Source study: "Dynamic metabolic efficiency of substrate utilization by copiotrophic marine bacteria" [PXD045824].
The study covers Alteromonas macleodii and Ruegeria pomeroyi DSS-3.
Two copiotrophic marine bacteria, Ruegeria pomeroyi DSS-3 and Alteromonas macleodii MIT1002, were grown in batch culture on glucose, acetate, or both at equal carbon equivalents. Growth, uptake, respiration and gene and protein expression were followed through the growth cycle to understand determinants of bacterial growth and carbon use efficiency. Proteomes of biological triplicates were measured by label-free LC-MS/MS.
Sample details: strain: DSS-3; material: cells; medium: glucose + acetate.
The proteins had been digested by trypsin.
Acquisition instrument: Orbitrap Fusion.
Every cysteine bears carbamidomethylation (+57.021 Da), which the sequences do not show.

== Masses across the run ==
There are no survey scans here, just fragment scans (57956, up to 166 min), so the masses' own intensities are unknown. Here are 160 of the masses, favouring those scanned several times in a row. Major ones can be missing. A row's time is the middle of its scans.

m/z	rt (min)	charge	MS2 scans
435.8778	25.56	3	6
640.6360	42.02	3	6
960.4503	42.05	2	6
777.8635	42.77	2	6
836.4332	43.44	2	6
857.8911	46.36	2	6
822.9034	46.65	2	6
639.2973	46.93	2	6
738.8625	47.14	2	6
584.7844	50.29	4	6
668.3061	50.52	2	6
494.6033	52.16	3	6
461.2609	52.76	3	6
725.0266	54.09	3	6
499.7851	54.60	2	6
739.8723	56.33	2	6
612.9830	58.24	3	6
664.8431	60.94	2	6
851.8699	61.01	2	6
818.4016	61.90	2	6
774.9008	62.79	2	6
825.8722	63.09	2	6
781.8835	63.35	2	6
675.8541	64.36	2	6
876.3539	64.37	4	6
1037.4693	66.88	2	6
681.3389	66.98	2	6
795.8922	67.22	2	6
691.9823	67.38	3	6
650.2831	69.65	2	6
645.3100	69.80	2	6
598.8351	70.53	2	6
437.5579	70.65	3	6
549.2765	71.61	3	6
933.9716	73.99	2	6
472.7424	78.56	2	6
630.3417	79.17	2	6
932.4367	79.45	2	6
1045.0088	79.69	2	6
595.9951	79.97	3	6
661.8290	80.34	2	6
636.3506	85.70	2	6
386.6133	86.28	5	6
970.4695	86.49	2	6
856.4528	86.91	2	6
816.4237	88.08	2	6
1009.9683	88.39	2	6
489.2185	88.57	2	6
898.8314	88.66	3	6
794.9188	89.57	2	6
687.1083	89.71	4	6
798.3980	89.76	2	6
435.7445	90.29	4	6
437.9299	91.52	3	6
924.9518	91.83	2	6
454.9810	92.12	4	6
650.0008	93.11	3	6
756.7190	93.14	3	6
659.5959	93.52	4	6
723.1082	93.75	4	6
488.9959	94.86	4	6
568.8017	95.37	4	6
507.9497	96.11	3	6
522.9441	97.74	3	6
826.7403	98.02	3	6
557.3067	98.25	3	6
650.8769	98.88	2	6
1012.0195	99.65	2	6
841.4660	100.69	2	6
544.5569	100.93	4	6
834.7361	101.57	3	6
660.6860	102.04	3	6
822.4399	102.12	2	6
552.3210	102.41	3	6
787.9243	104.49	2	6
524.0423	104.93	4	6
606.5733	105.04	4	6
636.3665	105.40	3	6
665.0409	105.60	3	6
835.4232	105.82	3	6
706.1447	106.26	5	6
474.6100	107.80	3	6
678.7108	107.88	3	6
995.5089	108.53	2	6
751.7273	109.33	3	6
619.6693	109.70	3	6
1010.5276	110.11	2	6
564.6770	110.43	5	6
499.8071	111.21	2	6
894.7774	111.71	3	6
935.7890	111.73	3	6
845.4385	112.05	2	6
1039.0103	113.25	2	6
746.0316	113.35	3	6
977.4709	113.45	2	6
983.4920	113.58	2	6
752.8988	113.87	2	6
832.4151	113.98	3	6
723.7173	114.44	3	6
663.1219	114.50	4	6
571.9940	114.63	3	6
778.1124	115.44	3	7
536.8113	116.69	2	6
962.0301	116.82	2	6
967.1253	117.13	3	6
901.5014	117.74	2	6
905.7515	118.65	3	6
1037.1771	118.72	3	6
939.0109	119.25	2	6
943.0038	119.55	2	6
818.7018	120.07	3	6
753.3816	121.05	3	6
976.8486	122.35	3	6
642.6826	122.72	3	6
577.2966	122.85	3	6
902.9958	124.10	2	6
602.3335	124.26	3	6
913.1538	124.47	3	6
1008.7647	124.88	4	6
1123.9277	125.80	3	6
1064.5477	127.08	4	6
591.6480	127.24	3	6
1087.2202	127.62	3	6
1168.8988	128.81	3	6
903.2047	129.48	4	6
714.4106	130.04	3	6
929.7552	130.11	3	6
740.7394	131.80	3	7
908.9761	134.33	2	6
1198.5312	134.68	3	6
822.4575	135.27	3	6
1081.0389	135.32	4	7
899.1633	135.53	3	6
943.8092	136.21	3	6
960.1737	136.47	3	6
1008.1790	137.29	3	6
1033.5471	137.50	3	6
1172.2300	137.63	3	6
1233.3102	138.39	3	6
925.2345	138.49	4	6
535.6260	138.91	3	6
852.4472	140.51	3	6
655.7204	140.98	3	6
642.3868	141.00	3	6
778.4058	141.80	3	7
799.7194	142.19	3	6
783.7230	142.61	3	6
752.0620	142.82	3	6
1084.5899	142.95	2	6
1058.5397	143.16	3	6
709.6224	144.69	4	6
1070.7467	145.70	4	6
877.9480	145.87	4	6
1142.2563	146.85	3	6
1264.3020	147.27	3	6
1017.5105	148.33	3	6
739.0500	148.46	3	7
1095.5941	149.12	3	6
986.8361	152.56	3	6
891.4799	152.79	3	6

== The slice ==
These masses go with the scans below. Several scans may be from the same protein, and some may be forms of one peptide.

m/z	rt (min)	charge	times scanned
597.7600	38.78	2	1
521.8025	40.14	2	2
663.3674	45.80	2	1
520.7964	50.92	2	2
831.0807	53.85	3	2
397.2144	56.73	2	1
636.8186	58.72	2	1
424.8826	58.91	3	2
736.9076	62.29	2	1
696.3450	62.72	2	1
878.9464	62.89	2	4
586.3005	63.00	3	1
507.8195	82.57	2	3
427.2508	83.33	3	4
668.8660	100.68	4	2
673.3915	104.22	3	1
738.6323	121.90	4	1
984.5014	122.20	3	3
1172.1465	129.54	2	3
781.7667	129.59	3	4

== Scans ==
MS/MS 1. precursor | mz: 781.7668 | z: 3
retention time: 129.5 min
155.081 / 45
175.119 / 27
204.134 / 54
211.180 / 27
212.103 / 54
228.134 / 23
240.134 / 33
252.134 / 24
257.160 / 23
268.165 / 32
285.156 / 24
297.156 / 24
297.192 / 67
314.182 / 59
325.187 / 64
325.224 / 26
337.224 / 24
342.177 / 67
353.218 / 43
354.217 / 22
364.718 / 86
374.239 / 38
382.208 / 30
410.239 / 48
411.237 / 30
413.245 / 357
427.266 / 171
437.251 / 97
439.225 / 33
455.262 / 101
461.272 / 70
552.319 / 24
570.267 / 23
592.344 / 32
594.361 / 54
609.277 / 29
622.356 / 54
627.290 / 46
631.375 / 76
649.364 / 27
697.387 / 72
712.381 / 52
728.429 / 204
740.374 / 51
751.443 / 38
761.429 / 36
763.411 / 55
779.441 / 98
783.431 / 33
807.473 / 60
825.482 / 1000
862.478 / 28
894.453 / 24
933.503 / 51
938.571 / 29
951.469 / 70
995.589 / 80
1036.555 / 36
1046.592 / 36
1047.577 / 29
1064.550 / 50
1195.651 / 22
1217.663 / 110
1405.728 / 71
Ions assigned: y9 825.482 | y9^2+ 413.245 | y8 728.429 | a6 427.266 | b16 1217.663 | b6 455.262 | b10 779.441 | b6-18 437.251 | y8^2+ 364.718 | y11 995.589 | y7 631.375 | b18 1405.728 | y5 461.272 | b5 342.177 | internal-GGLP 325.187 | y9-18 807.473 | a5 314.182 | y2 204.134 | internal-PGG 212.103 | internal-PG 155.081 | a10 751.443 | y4 374.239 | b10-18 761.429 | b13 1046.592 | internal-GLP 268.165 | internal-PGLGG 382.208 | y10 938.571 | b4 285.156 | internal-PPG 252.134 | b7 552.319 | a4 257.160 | b3 228.134
Putative peptide: GLGGGLPGGLPGLGGGMGLPPGLSGLGK [99%]
Protein: Signal recognition particle protein (ffh, Q5LNF9)

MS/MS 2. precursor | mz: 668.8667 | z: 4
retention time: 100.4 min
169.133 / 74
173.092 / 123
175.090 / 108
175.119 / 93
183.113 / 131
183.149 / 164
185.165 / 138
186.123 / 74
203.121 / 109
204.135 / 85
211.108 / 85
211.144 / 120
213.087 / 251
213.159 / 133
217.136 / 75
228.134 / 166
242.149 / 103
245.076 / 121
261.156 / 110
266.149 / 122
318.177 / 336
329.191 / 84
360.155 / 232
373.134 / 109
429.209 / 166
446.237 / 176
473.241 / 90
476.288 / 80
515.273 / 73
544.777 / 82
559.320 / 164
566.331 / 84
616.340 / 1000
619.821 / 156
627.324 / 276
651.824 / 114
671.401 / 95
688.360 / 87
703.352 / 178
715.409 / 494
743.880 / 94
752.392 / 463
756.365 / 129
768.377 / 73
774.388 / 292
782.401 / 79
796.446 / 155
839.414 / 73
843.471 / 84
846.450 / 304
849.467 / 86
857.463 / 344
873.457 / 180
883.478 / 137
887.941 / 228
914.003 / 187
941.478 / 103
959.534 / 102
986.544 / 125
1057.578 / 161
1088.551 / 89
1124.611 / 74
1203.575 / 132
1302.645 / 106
Ions assigned: y7 616.340 | y8 715.409 | b15^2+ 752.392 | b17^2+ 857.463 | y4 318.177 | y9 846.450 | internal-DP 213.087 | b18^2+ 914.003 | y5 446.237 | y5-17 429.209 | internal-PI-28 183.149 | y6 559.320 | b21^2+ 1057.578 | b12^2+ 619.821 | internal-PPA 266.149 | internal-ED 245.076 | internal-PI 211.144 | y3 261.156 | b4 373.134 | internal-LQ 242.149 | y10 959.534 | b15-17^2+ 743.880 | y2 204.135 | internal-PPAPI 476.288 | y2-18 186.123
Putative peptide: GAEDPGKLKIDNPPAPILMVGLQGGGK [99%]
Protein: Signal recognition particle protein (ffh, Q5LNF9)
Another precursor seems to contribute: INPDFIVDFGKEPNGPSR (3+, m/z 668.00): y1 175.119 | b2 228.134 | y6 627.324 | y7 756.365 | y9 941.478 | y10 1088.551 | y11 1203.575 | y12 1302.645

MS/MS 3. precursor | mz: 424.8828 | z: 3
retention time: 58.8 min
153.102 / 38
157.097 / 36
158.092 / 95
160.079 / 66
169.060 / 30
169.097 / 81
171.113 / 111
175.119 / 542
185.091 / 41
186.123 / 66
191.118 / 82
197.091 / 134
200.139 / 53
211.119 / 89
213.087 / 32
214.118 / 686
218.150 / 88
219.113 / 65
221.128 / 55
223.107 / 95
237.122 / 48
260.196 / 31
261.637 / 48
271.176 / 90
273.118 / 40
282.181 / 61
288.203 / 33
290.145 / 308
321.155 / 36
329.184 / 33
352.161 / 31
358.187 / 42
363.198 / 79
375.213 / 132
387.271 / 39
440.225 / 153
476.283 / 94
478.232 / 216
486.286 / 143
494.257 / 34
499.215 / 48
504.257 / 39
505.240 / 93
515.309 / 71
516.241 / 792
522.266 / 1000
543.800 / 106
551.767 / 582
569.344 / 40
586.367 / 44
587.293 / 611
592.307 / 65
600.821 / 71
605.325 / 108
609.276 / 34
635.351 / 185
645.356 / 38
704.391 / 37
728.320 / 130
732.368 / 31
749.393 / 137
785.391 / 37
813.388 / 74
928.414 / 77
Ions assigned: y4 516.241 | y9^2+ 551.767 | y1 175.119 | y2 290.145 | y8^2+ 478.232 | internal-ARPD 440.225 | internal-FAR 375.213 | y6 728.320 | b2 171.113 | y1-17 158.092 | y4-17 499.215 | y2-17 273.118 | b2-18 153.102
Putative peptide: GLFARPDPEDR [99%]
Protein: Lipoprotein, putative (SPO2166, Q5LRG2)

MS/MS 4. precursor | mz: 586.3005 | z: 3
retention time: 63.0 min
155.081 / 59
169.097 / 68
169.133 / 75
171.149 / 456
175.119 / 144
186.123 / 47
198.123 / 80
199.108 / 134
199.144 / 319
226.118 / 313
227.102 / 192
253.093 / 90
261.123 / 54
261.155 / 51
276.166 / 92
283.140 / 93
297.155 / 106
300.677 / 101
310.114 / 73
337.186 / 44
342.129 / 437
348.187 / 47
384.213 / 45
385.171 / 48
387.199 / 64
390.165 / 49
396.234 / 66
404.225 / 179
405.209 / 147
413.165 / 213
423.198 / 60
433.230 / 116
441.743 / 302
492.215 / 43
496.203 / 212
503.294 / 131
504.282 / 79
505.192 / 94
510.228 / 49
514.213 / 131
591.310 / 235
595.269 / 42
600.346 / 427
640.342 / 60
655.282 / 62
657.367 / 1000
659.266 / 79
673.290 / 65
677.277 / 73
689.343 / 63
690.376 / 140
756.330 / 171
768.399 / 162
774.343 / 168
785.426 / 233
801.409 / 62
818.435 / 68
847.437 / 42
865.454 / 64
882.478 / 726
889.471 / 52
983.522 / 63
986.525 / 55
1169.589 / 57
Ions assigned: y6 657.367 | y8 882.478 | a2 171.149 | internal-PED 342.129 | y5 600.346 | b2 199.144 | internal-PQ 226.118 | y8^2+ 441.743 | y7 785.426 | internal-PEDA 413.165 | internal-PE 227.102 | y3 404.225 | y7-17 768.399 | y1 175.119 | internal-TP 199.108 | internal-PEDAT 514.213 | y4 503.294 | y8-17^2+ 433.230 | y5^2+ 300.677 | internal-YPED 505.192 | internal-PQG 283.140 | y2 276.166 | internal-PQ-28 198.123 | y8-17 865.454 | y3-17 387.199 | y9 983.522 | y13-18^2+ 689.343 | y6-17 640.342 | internal-GP 155.081 | y11 1169.589 | internal-YP 261.123 | internal-YPE 390.165 | internal-DATP 385.171 | y7-18^2+ 384.213
Putative peptide: VVYPEDATPQGPVQTR [99%]
Protein: Lipoprotein, putative (SPO2166, Q5LRG2)
Another precursor seems to contribute: DHGLSYTPAQVSVGSGGK (3+, m/z 587.29): b2 253.093 | y3 261.155 | b3 310.114 | y4 348.187 | y5 405.209 | b4 423.198 | b5 510.228 | y7 591.310 | b6 673.290 | y8 690.376 | b7 774.343 | y9 818.435 | y10 889.471 | y11 986.525

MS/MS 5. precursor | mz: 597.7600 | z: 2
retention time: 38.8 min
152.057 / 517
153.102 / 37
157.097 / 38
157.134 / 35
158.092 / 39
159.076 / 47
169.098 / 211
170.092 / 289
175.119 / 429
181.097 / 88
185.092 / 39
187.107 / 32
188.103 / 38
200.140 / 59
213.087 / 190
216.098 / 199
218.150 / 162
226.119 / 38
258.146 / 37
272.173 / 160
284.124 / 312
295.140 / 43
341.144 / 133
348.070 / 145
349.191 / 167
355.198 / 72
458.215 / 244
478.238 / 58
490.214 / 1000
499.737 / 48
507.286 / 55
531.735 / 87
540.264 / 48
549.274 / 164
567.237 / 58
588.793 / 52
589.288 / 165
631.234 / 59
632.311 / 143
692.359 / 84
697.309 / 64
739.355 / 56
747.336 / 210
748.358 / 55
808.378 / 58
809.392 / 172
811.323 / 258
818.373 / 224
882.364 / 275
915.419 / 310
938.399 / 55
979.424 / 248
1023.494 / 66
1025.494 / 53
Ions assigned: y9^2+ 490.214 | internal-PAD 284.124 | y8 882.364 | y7 811.323 | y9 979.424 | y9-64^2+ 458.215 | y8-64 818.373 | y7-64 747.336 | b3 216.098 | y3 349.191 | y5 549.274 | y2 218.150 | y6-64 632.311 | y10-18^2+ 531.735 | y2-18 200.140 | y4 478.238 | b4-18 295.140 | a3 188.103
Putative peptide: GGTPADM[+15.9949]AEMAK [99%]
Protein: Signal recognition particle protein (ffh, Q5LNF9)

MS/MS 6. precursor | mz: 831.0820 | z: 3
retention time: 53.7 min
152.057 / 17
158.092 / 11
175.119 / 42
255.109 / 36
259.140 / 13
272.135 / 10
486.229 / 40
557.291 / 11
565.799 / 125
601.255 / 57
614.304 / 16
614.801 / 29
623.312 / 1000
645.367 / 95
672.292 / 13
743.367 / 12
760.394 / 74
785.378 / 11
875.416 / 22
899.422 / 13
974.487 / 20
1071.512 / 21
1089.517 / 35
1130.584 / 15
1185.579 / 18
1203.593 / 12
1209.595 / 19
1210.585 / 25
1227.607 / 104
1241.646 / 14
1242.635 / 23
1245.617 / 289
Ions assigned: -
Putative peptide: none found

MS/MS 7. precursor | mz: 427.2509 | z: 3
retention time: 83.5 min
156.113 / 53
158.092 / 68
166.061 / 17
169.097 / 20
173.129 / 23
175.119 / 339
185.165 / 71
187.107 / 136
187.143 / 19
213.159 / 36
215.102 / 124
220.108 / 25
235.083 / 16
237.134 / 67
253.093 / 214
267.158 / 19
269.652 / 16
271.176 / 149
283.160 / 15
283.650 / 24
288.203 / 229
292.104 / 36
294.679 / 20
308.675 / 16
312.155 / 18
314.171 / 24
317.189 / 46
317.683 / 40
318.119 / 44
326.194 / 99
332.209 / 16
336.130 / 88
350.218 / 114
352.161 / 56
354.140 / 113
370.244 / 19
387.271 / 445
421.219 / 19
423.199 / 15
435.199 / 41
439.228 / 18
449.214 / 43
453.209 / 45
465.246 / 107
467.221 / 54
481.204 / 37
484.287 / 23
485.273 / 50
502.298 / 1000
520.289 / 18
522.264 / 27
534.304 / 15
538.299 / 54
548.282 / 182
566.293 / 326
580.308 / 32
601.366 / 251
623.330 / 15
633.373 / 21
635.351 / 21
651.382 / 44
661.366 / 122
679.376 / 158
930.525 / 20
Ions assigned: y4 502.298 | y3 387.271 | y1 175.119 | b5 566.293 | y5 601.366 | y2 288.203 | internal-HD 253.093 | b5-18 548.282 | b6 679.376 | y2-17 271.176 | internal-VD-28 187.107 | internal-VD 215.102 | b6-18 661.366 | b3 350.218 | internal-HDT 354.140 | b4 465.246 | internal-HDT-18 336.130 | a2 185.165 | y1-17 158.092 | internal-VH 237.134 | internal-VHD 352.161 | a5 538.299 | internal-HDTL 467.221 | y4-17 485.273 | internal-VHDT 453.209 | a6 651.382 | b2 213.159 | internal-VDV 314.171 | b5^2+ 283.650 | y4-18 484.287 | y8 930.525 | y3-17 370.244 | b3-18 332.209
Putative peptide: IVHDTLVDVLR [99%]
Protein: Signal recognition particle protein (ffh, Q5LNF9)

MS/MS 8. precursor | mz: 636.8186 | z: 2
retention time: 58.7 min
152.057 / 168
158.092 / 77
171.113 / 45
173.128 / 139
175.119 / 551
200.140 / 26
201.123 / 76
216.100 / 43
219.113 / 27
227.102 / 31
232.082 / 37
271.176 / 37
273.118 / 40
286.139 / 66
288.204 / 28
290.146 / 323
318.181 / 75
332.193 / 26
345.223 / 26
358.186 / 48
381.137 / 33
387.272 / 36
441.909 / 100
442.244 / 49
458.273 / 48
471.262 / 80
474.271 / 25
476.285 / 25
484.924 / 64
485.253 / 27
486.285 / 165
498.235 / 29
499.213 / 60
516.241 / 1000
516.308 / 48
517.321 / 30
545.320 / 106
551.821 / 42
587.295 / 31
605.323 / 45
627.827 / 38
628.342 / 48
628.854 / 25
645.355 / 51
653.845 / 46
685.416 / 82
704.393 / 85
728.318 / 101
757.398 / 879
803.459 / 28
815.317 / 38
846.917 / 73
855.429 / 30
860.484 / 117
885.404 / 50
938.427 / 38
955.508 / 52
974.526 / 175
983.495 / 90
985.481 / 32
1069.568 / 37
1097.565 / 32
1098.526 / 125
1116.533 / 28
The same neutral mass as scan 3, at another charge and at about the same time. Recurring here: that scan's b2, y1, y2, y4 and y6.
Ions assigned: y4 516.241 | b7 757.398 | y1 175.119 | y2 290.146 | b10 1098.526 | b5 545.320 | y6 728.318 | b9 983.495 | y1-17 158.092 | b3 318.181 | y4-17 499.213 | b2 171.113 | y2-17 273.118 | y8-17 938.427 | internal-PE 227.102 | a5 517.321 | y4-18 498.235 | internal-FA 219.113
Putative peptide: GLFARPDPEDR [99%]
Protein: Lipoprotein, putative (SPO2166, Q5LRG2)

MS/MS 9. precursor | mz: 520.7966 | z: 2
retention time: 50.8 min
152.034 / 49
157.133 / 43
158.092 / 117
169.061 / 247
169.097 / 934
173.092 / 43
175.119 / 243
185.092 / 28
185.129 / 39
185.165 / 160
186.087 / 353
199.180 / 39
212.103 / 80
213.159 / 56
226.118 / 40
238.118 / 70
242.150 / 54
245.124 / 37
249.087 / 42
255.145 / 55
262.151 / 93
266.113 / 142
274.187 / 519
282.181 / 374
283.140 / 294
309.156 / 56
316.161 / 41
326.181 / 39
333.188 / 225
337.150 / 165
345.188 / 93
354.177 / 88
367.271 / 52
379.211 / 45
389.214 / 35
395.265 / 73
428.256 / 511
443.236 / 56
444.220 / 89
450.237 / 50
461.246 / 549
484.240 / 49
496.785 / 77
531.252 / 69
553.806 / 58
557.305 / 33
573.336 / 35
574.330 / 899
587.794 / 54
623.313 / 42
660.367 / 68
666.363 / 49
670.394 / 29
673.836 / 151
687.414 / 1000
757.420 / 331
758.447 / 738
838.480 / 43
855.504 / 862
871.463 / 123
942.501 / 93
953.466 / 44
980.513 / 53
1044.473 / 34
Ions assigned: y6 687.414 | internal-PA 169.097 | y5 574.330 | y8 855.504 | y7 758.447 | y4 461.246 | y8^2+ 428.256 | internal-PAL 282.181 | b2 186.087 | b3 283.140 | b2-17 169.061 | y1 175.119 | y3 333.188 | b4-17 337.150 | b3-17 266.113 | a2 158.092 | y2 262.151 | y4-17 444.220 | b4 354.177 | internal-NP 212.103 | internal-PALL 395.265 | y4-18 443.236 | a3 255.145 | internal-LQ 242.150 | b5-17 450.237 | internal-AL-28 157.133 | y8-17 838.480 | y3-17 316.161 | internal-AL 185.129 | a4 326.181 | y2-17 245.124 | y5-17 557.305 | y6-17 670.394
Putative peptide: ANPALLQASR [99%]
Protein: Signal recognition particle protein (ffh, Q5LNF9)

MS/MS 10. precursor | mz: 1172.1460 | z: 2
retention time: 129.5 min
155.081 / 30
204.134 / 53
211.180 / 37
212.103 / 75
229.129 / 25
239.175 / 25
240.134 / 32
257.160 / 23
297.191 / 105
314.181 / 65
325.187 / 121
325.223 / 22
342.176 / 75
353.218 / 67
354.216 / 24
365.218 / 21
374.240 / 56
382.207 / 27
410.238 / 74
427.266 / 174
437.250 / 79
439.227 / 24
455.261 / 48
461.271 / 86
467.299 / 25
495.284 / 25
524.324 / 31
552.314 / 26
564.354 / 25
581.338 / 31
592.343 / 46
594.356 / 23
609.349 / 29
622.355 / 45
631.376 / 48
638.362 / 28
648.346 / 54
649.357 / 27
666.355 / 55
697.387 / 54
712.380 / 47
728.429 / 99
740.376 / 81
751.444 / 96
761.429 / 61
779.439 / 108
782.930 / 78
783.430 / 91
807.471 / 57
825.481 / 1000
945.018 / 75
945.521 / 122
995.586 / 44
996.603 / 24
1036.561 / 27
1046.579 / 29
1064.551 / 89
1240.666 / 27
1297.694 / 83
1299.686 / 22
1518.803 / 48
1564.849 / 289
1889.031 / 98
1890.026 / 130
The same neutral mass as scan 1, in a different charge state and at about the same time. Shared peaks include that scan's b10, y2, y4, y5, y7, y8, y9 and y11.
Ions assigned: y9 825.481 | y18 1564.849 | a6 427.266 | y22 13C 1890.026 | y22^2+ 13C 945.521 | internal-GGLP 325.187 | b10 779.439 | y8 728.429 | y22 1889.031 | a10 751.444 | y18^2+ 13C 783.430 | y5 461.271 | y15 1297.694 | b6-18 437.250 | y18^2+ 782.930 | internal-PGG 212.103 | y22^2+ 945.018 | b5 342.176 | a5 314.181 | b10-18 761.429 | y9-18 807.471 | y4 374.240 | b9 666.355 | b9-18 648.346 | y2 204.134 | y7 631.376 | b6 455.261 | b19 1518.803 | y11 995.586 | internal-PG 155.081 | a9 638.362 | internal-PGLGG 382.207 | y14 1240.666 | b7 552.314 | internal-PGLGGG 439.227 | internal-GLPP 365.218
Putative peptide: GLGGGLPGGLPGLGGGMGLPPGLSGLGK [99%]
Protein: Signal recognition particle protein (ffh, Q5LNF9)

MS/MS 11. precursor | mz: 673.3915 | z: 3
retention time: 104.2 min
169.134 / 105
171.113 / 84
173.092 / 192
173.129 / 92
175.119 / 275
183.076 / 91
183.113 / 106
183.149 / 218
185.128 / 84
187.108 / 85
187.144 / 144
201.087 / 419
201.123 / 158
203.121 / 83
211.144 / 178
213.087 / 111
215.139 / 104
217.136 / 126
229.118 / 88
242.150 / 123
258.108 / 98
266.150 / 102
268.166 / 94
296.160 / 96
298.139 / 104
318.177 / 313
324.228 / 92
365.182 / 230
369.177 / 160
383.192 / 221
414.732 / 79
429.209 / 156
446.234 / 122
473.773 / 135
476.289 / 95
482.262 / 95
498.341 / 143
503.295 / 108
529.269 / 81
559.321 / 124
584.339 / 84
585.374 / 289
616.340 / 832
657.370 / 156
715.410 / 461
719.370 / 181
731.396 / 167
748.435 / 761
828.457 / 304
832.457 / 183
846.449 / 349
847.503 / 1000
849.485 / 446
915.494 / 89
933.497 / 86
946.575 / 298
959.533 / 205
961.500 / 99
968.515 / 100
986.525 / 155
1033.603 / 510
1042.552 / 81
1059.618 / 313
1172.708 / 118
Relative to scan 2, this peptide measures about 654.29 Da lighter. Recurring here: scan 2's y4, y5, y6, y7, y8, y9 and y10.
Ions assigned: y7 616.340 | y8 715.410 | b8 849.485 | y9 846.449 | y4 318.177 | b10 1059.618 | y10 959.533 | y5-17 429.209 | b9^2+ 473.773 | y6 559.321 | y5 446.234 | b11 1172.708 | b3-18^2+ 169.134 | internal-PPA 266.150 | internal-PPAPI 476.289 | internal-PIL 324.228 | y2-17 187.108 | b5 584.339
Putative peptide: LKIDNPPAPILMVGLQGGGK [90%]
Protein: Signal recognition particle protein (ffh, Q5LNF9)

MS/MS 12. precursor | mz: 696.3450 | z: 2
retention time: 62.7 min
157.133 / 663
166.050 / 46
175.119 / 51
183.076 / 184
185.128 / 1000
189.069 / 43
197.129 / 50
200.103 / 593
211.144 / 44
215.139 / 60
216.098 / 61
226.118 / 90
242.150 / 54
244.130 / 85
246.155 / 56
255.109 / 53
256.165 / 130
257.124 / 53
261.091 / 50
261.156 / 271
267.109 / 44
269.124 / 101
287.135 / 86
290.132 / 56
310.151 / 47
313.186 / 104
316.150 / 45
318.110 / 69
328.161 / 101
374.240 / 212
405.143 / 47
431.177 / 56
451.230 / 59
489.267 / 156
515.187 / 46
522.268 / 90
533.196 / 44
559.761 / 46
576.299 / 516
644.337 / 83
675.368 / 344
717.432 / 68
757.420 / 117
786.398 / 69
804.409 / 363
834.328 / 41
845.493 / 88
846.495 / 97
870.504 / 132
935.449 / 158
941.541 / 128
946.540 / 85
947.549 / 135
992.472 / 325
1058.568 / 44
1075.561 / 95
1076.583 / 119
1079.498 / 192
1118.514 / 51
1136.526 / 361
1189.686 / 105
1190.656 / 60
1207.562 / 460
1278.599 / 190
Ions assigned: b2 185.128 | a2 157.133 | internal-AAG 200.103 | y5 576.299 | y12 1207.562 | y7 804.409 | y11 1136.526 | y6 675.368 | y9 992.472 | y2 261.156 | y3 374.240 | y10 1079.498 | y13 1278.599 | y8 935.449 | y4 489.267 | b3 256.165 | b4 313.186 | internal-AAGS 287.135 | y2-17 244.130 | internal-GME 318.110 | y7-18 786.398 | internal-AGS 216.098 | internal-EVSD 431.177 | y11-18 1118.514 | internal-ME 261.091 | internal-SGME 405.143 | y11-18^2+ 559.761 | internal-EVS 316.150 | internal-GM 189.069
Putative peptide: IAAGSGMEVSDLNK [99%]
Protein: Signal recognition particle protein (ffh, Q5LNF9)

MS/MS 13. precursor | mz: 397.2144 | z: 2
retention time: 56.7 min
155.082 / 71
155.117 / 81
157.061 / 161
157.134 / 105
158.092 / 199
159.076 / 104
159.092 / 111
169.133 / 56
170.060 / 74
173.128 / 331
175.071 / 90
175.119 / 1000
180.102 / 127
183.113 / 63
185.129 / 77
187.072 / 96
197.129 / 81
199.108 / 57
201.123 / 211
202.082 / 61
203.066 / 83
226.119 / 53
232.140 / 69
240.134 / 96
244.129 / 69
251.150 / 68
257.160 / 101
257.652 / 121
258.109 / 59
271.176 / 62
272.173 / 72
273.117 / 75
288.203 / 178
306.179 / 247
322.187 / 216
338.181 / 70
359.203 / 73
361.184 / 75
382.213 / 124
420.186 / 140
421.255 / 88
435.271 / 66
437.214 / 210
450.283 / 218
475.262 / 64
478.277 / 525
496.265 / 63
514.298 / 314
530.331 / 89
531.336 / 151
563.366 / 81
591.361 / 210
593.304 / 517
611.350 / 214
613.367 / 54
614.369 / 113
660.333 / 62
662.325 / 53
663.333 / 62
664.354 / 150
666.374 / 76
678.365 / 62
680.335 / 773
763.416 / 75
Ions assigned: y1 175.119 | y6 680.335 | y5 593.304 | a2 173.128 | b2 201.123 | y3 437.214 | y1-17 158.092 | y3-17 420.186 | b3-18 240.134 | y2-17 273.117 | internal-SGV 244.129 | b2-18 183.113 | y6-18 662.325 | internal-SGV-18 226.119
Putative peptide: LSGVFDR [98%]
Protein: Signal recognition particle protein (ffh, Q5LNF9)

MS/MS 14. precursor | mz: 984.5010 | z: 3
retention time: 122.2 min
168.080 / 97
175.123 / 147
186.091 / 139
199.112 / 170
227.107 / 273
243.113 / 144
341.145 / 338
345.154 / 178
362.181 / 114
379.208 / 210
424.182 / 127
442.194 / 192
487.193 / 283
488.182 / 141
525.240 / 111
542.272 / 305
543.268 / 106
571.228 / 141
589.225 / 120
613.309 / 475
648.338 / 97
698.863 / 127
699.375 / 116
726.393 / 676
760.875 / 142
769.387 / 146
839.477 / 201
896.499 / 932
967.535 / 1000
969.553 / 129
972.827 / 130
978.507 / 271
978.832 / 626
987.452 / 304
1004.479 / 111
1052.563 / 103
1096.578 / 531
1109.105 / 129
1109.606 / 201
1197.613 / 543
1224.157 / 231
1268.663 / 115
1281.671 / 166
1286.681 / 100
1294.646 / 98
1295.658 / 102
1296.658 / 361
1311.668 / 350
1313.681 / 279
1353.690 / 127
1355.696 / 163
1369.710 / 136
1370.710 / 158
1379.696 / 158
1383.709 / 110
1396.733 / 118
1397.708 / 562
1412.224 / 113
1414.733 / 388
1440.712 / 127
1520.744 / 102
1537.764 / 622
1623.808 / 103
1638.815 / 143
Ions assigned: y9 967.535 | y8 896.499 | y6 726.393 | p-17^3+ 978.832 | y14 1537.764 | b13-17 1397.708 | y10 1096.578 | y5 613.309 | b13 1414.733 | b12-17 1296.658 | y12 1311.668 | internal-PEN 341.145 | y4 542.272 | b9-17 987.452 | b5-18 487.193 | b12 1313.681 | y22^2+ 1224.157 | y3 379.208 | y20^2+ 13C 1109.606 | y7 839.477 | internal-TPEN 442.194 | y23^2+ 1281.671 | y14^2+ 769.387 | y15 1638.815 | y14-17^2+ 760.875 | b5-17 488.182 | y20^2+ 1109.105 | b13-18^2+ 698.863 | y13 1440.712 | b6-17 589.225 | b13-18 1396.733 | y3-17 362.181 | y26^2+ 1412.224 | y4-17 525.240 | b9 1004.479 | y25^2+ 1383.709 | b15-17 1623.808 | y19^2+ 1052.563 | y12-17 13C 1295.658 | y14-17 1520.744 | y12-17 1294.646 | b12-18^2+ 648.338
Putative peptide: QGGFDTELRPIVTPENTEAGILAYGFR [99%]
Protein: Lipoprotein, putative (SPO2166, Q5LRG2)

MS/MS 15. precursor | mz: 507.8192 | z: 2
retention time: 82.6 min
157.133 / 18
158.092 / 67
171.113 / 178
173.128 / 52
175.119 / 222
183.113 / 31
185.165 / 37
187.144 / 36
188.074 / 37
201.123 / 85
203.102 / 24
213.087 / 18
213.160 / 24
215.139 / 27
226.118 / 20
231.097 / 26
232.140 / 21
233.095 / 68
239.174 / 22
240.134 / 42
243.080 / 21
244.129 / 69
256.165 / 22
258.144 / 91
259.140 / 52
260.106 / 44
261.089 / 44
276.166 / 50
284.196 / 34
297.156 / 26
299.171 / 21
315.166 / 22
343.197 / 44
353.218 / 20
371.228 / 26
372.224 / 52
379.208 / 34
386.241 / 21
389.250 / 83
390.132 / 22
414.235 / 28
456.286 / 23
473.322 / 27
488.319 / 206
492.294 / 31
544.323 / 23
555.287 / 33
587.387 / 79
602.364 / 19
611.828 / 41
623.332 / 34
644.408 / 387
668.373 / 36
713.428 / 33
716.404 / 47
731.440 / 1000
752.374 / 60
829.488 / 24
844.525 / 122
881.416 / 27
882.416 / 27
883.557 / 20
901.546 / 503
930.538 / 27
Ions assigned: y7 731.440 | y9 901.546 | y6 644.408 | y1 175.119 | y4 488.319 | b2 171.113 | y8 844.525 | internal-GIS 258.144 | internal-IS 201.123 | y3 389.250 | y5 587.387 | internal-SGV 244.129 | y1-17 158.092 | y3-17 372.224 | internal-IS-28 173.128 | y2-17 259.140 | y2 276.166 | internal-SGVV 343.197 | internal-GIS-18 240.134 | internal-VL-28 185.165 | internal-LT-28 187.144 | b3 284.196 | y7-18 713.428 | internal-IS-18 183.113 | internal-LT 215.139 | b4 371.228 | internal-VL 213.160 | internal-GVV 256.165 | internal-GISG 315.166 | b4-18 353.218 | internal-SGV-18 226.118
Putative peptide: IGISGVVLTR [99%]
Protein: Signal recognition particle protein (ffh, Q5LNF9)

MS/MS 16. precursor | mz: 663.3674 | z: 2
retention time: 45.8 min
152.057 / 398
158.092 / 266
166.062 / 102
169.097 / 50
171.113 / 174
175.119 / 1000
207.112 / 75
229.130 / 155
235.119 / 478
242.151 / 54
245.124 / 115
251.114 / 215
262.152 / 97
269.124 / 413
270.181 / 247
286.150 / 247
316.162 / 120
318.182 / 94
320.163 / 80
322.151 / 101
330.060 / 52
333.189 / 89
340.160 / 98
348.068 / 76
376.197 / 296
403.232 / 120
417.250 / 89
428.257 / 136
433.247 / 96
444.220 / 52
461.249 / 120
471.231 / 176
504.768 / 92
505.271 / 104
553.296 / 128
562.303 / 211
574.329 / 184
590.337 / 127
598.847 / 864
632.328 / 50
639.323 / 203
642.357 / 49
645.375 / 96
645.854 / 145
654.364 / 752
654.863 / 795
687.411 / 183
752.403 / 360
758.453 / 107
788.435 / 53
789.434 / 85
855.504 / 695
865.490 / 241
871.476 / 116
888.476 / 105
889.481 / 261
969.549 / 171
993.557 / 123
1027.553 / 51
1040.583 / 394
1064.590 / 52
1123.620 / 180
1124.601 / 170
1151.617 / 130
Relative to scan 9, this peptide measures about 285.14 Da heavier. Recurring here: that scan's y2, y3, y4, y5, y6, y7, y8 and y8^2+. Moved by the same mass: that scan's b2 to 471.231 (b4 here), b4 to 639.323 (b6 here).
Ions assigned: y1 175.119 | y11^2+ 598.847 | p-17^2+ 654.863 | p-18^2+ 654.364 | y8 855.504 | b2-17 269.124 | y10 1040.583 | b7 752.403 | y1-17 158.092 | b2 286.150 | b8 865.490 | b6 639.323 | y5 574.329 | y6 687.411 | a11 1123.620 | b4 471.231 | y9 969.549 | y8^2+ 428.257 | b11 1151.617 | y11-17^2+ 590.337 | b9 993.557 | y4 461.249 | y3-17 316.162 | y2-17 245.124 | y7 758.453 | b3-17 340.160 | y2 262.152 | b8^2+ 433.247 | y3 333.189 | b6^2+ 320.163 | internal-LQ 242.151 | y4-17 444.220 | b10 1064.590 | internal-PA 169.097
Putative peptide: ERANPALLQASR [99%]
Protein: Signal recognition particle protein (ffh, Q5LNF9)

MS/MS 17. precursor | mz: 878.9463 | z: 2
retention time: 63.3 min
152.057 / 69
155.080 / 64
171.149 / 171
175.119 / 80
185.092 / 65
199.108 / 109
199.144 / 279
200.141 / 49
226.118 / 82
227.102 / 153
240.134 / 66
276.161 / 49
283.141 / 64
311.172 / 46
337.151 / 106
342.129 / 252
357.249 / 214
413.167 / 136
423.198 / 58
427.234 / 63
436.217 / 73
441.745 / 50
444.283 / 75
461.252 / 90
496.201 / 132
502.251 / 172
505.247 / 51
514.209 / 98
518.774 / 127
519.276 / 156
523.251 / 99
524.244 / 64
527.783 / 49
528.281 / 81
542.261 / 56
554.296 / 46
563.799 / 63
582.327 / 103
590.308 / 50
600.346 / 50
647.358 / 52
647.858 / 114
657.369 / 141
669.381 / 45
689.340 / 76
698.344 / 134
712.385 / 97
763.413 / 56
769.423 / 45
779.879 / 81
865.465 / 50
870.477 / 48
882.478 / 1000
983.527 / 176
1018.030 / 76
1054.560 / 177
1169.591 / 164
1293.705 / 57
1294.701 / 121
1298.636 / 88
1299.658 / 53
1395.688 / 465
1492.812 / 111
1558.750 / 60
The same neutral mass as scan 4, at another charge and at about the same time. Shared peaks include scan 4's b2, y1, y5, y6, y8, y8^2+, y9 and y11.
Ions assigned: y8 882.478 | y13 1395.688 | b2 199.144 | internal-PED 342.129 | y10 1054.560 | y9 983.527 | a2 171.149 | y11 1169.591 | y10-17^2+ 519.276 | internal-PE 227.102 | y6 657.369 | internal-PEDA 413.167 | y13^2+ 698.344 | internal-TP 199.108 | y12 1298.636 | internal-PQ 226.118 | y14^2+ 779.879 | y1 175.119 | y13-18^2+ 689.340 | internal-PQG 283.141 | internal-GP 155.080 | y14 1558.750 | y8^2+ 441.745 | y5 600.346 | y10^2+ 527.783
Putative peptide: VVYPEDATPQGPVQTR [99%]
Protein: Lipoprotein, putative (SPO2166, Q5LRG2)

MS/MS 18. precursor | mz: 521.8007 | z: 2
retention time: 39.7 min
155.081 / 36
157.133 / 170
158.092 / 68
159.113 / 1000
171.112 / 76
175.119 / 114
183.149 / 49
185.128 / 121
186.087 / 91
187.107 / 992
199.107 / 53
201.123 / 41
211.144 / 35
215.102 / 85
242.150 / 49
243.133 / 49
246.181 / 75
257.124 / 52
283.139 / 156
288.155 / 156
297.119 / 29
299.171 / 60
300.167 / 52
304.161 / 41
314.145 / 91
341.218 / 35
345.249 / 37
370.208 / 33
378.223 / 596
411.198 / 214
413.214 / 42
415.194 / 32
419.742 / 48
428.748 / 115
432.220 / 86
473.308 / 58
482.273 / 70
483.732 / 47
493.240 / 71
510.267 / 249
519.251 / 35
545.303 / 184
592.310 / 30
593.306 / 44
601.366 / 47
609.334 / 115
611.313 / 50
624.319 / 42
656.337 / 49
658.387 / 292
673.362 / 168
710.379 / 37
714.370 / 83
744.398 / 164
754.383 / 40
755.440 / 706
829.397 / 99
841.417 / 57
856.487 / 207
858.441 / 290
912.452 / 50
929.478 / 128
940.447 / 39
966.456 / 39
Ions assigned: a2 159.113 | b2 187.107 | y7 755.440 | y7^2+ 378.223 | y6 658.387 | internal-PGQQV 510.267 | internal-PGQQ 411.198 | y8 856.487 | b3 288.155 | internal-PGQ 283.139 | internal-PGQQVV 609.334 | y8^2+ 428.748 | internal-GQQ 314.145 | internal-GQ 186.087 | internal-TP-28 171.112 | y2 246.181 | internal-GQ-28 158.092 | y4 473.308 | internal-TP 199.107 | internal-QQ 257.124 | y8-18^2+ 419.742 | y5 601.366 | internal-GQQV 413.214 | internal-VT 201.123 | y3 345.249 | internal-PG 155.081
Putative peptide: SVTPGQQVVK [90%]
Protein: Signal recognition particle protein (ffh, Q5LNF9)
Another precursor seems to contribute: LANAQLQER (2+, m/z 521.78): y1 175.119 | b2 185.128 | b3 299.171 | y2 304.161 | b4 370.208 | y3 432.220 | y4 545.303 | y5 673.362 | y6 744.398 | y7 858.441 | y8 929.478

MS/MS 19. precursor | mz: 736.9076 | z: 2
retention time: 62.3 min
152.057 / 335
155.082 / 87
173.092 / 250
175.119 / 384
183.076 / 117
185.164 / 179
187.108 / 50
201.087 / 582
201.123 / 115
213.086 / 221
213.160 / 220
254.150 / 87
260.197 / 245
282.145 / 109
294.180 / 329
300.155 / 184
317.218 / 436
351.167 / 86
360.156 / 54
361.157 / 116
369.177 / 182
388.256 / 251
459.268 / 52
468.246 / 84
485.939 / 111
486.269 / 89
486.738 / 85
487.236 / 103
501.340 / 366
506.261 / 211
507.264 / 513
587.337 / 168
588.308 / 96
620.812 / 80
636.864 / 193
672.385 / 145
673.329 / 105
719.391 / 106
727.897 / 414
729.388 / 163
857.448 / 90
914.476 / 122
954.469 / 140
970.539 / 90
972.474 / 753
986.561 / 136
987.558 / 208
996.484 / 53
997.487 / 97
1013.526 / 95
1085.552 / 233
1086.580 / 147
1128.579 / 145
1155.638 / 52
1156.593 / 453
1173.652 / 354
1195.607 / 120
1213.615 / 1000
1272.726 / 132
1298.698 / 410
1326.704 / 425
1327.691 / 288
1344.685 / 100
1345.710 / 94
Ions assigned: b12 1213.615 | b9 972.474 | b2 201.087 | b11 1156.593 | y3 317.218 | b13 1326.704 | p-18^2+ 727.897 | a13 1298.698 | y5 501.340 | y11 1173.652 | y4 388.256 | a2 173.092 | y2 260.197 | b10 1085.552 | y9 987.558 | y12^2+ 636.864 | b3 300.155 | b4-18 369.177 | y11^2+ 587.337 | b7 729.388 | y13^2+ 672.385 | b9-18 954.469 | y12 1272.726 | b12-18 1195.607 | b2-18 183.076 | b3-18 282.145 | b9^2+ 13C 487.236 | y9-17 970.539 | b8 857.448 | b9^2+ 486.738 | b5-18 468.246 | y11-18 1155.638 | internal-VS 187.108
Putative peptide: EAVSVSRQDLAGIK [99%]
Protein: Lipoprotein, putative (SPO2166, Q5LRG2)

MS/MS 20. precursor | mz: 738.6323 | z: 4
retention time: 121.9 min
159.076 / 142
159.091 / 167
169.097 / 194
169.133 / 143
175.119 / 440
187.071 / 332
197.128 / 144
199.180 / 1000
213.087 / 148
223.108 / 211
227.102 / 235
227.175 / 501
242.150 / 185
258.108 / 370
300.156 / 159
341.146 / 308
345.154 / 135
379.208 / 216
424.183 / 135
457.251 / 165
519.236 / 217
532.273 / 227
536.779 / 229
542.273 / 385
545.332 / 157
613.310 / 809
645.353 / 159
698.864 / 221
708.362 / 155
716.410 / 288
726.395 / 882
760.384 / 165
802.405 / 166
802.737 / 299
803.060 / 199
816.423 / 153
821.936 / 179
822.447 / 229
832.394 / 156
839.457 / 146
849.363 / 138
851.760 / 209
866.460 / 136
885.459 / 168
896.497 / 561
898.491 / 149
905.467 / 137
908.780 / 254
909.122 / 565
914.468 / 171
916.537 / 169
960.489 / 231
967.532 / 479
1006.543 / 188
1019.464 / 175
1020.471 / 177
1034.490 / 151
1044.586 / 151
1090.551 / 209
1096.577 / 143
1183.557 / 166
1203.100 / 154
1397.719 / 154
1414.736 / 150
The same neutral mass as scan 14, at another charge and at about the same time. Shared peaks include scan 14's b13, y3, y4, y5, y6, y8, y9 and y10.
Ions assigned: y6 726.395 | y5 613.310 | y8 896.497 | y9 967.532 | y1 175.119 | y4 542.273 | internal-EAG 258.108 | internal-PEN 341.146 | y7-17 822.447 | b13-18^2+ 698.864 | y3 379.208 | internal-AGI 242.150 | y14-18^2+ 760.384 | b13-17 1397.719 | y22^3+ 816.423 | b13 1414.736 | y10 1096.577
Putative peptide: QGGFDTELRPIVTPENTEAGILAYGFR [90%]
Protein: Lipoprotein, putative (SPO2166, Q5LRG2)

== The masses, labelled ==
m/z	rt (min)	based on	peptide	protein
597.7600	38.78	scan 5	GGTPADM[+15.9949]AEMAK	ffh
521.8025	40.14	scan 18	SVTPGQQVVK	ffh
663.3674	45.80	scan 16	ERANPALLQASR	ffh
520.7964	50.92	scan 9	ANPALLQASR	ffh
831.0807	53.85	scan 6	unknown	-
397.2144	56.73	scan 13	LSGVFDR	ffh
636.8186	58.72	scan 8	GLFARPDPEDR	Lipoprotein, putative (Q5LRG2)
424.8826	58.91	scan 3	GLFARPDPEDR	Lipoprotein, putative (Q5LRG2)
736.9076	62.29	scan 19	EAVSVSRQDLAGIK	Lipoprotein, putative (Q5LRG2)
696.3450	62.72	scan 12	IAAGSGMEVSDLNK	ffh
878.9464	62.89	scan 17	VVYPEDATPQGPVQTR	Lipoprotein, putative (Q5LRG2)
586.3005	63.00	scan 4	VVYPEDATPQGPVQTR	Lipoprotein, putative (Q5LRG2)
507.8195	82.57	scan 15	IGISGVVLTR	ffh
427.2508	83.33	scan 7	IVHDTLVDVLR	ffh
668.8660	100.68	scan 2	GAEDPGKLKIDNPPAPILMVGLQGGGK	ffh
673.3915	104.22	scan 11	LKIDNPPAPILMVGLQGGGK	ffh
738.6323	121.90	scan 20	QGGFDTELRPIVTPENTEAGILAYGFR	Lipoprotein, putative (Q5LRG2)
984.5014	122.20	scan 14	QGGFDTELRPIVTPENTEAGILAYGFR	Lipoprotein, putative (Q5LRG2)
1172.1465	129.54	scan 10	GLGGGLPGGLPGLGGGMGLPPGLSGLGK	ffh
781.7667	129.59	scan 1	GLGGGLPGGLPGLGGGMGLPPGLSGLGK	ffh

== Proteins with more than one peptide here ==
- Scans 1, 2, 5, 7, 9, 10, 11, 12, 13, 15, 16 and 18: 11 peptides of Signal recognition particle protein (ffh, Q5LNF9). These scans cover residues 9-15, 67-114, 241-250, 388-399, 403-416, 451-462 and 481-508 of its 510 residues.
- Scans 3, 4, 8, 14, 17, 19 and 20: 4 peptides of Lipoprotein, putative (SPO2166, Q5LRG2). These scans cover residues 59-69, 99-141 and 145-158 of its 174 residues.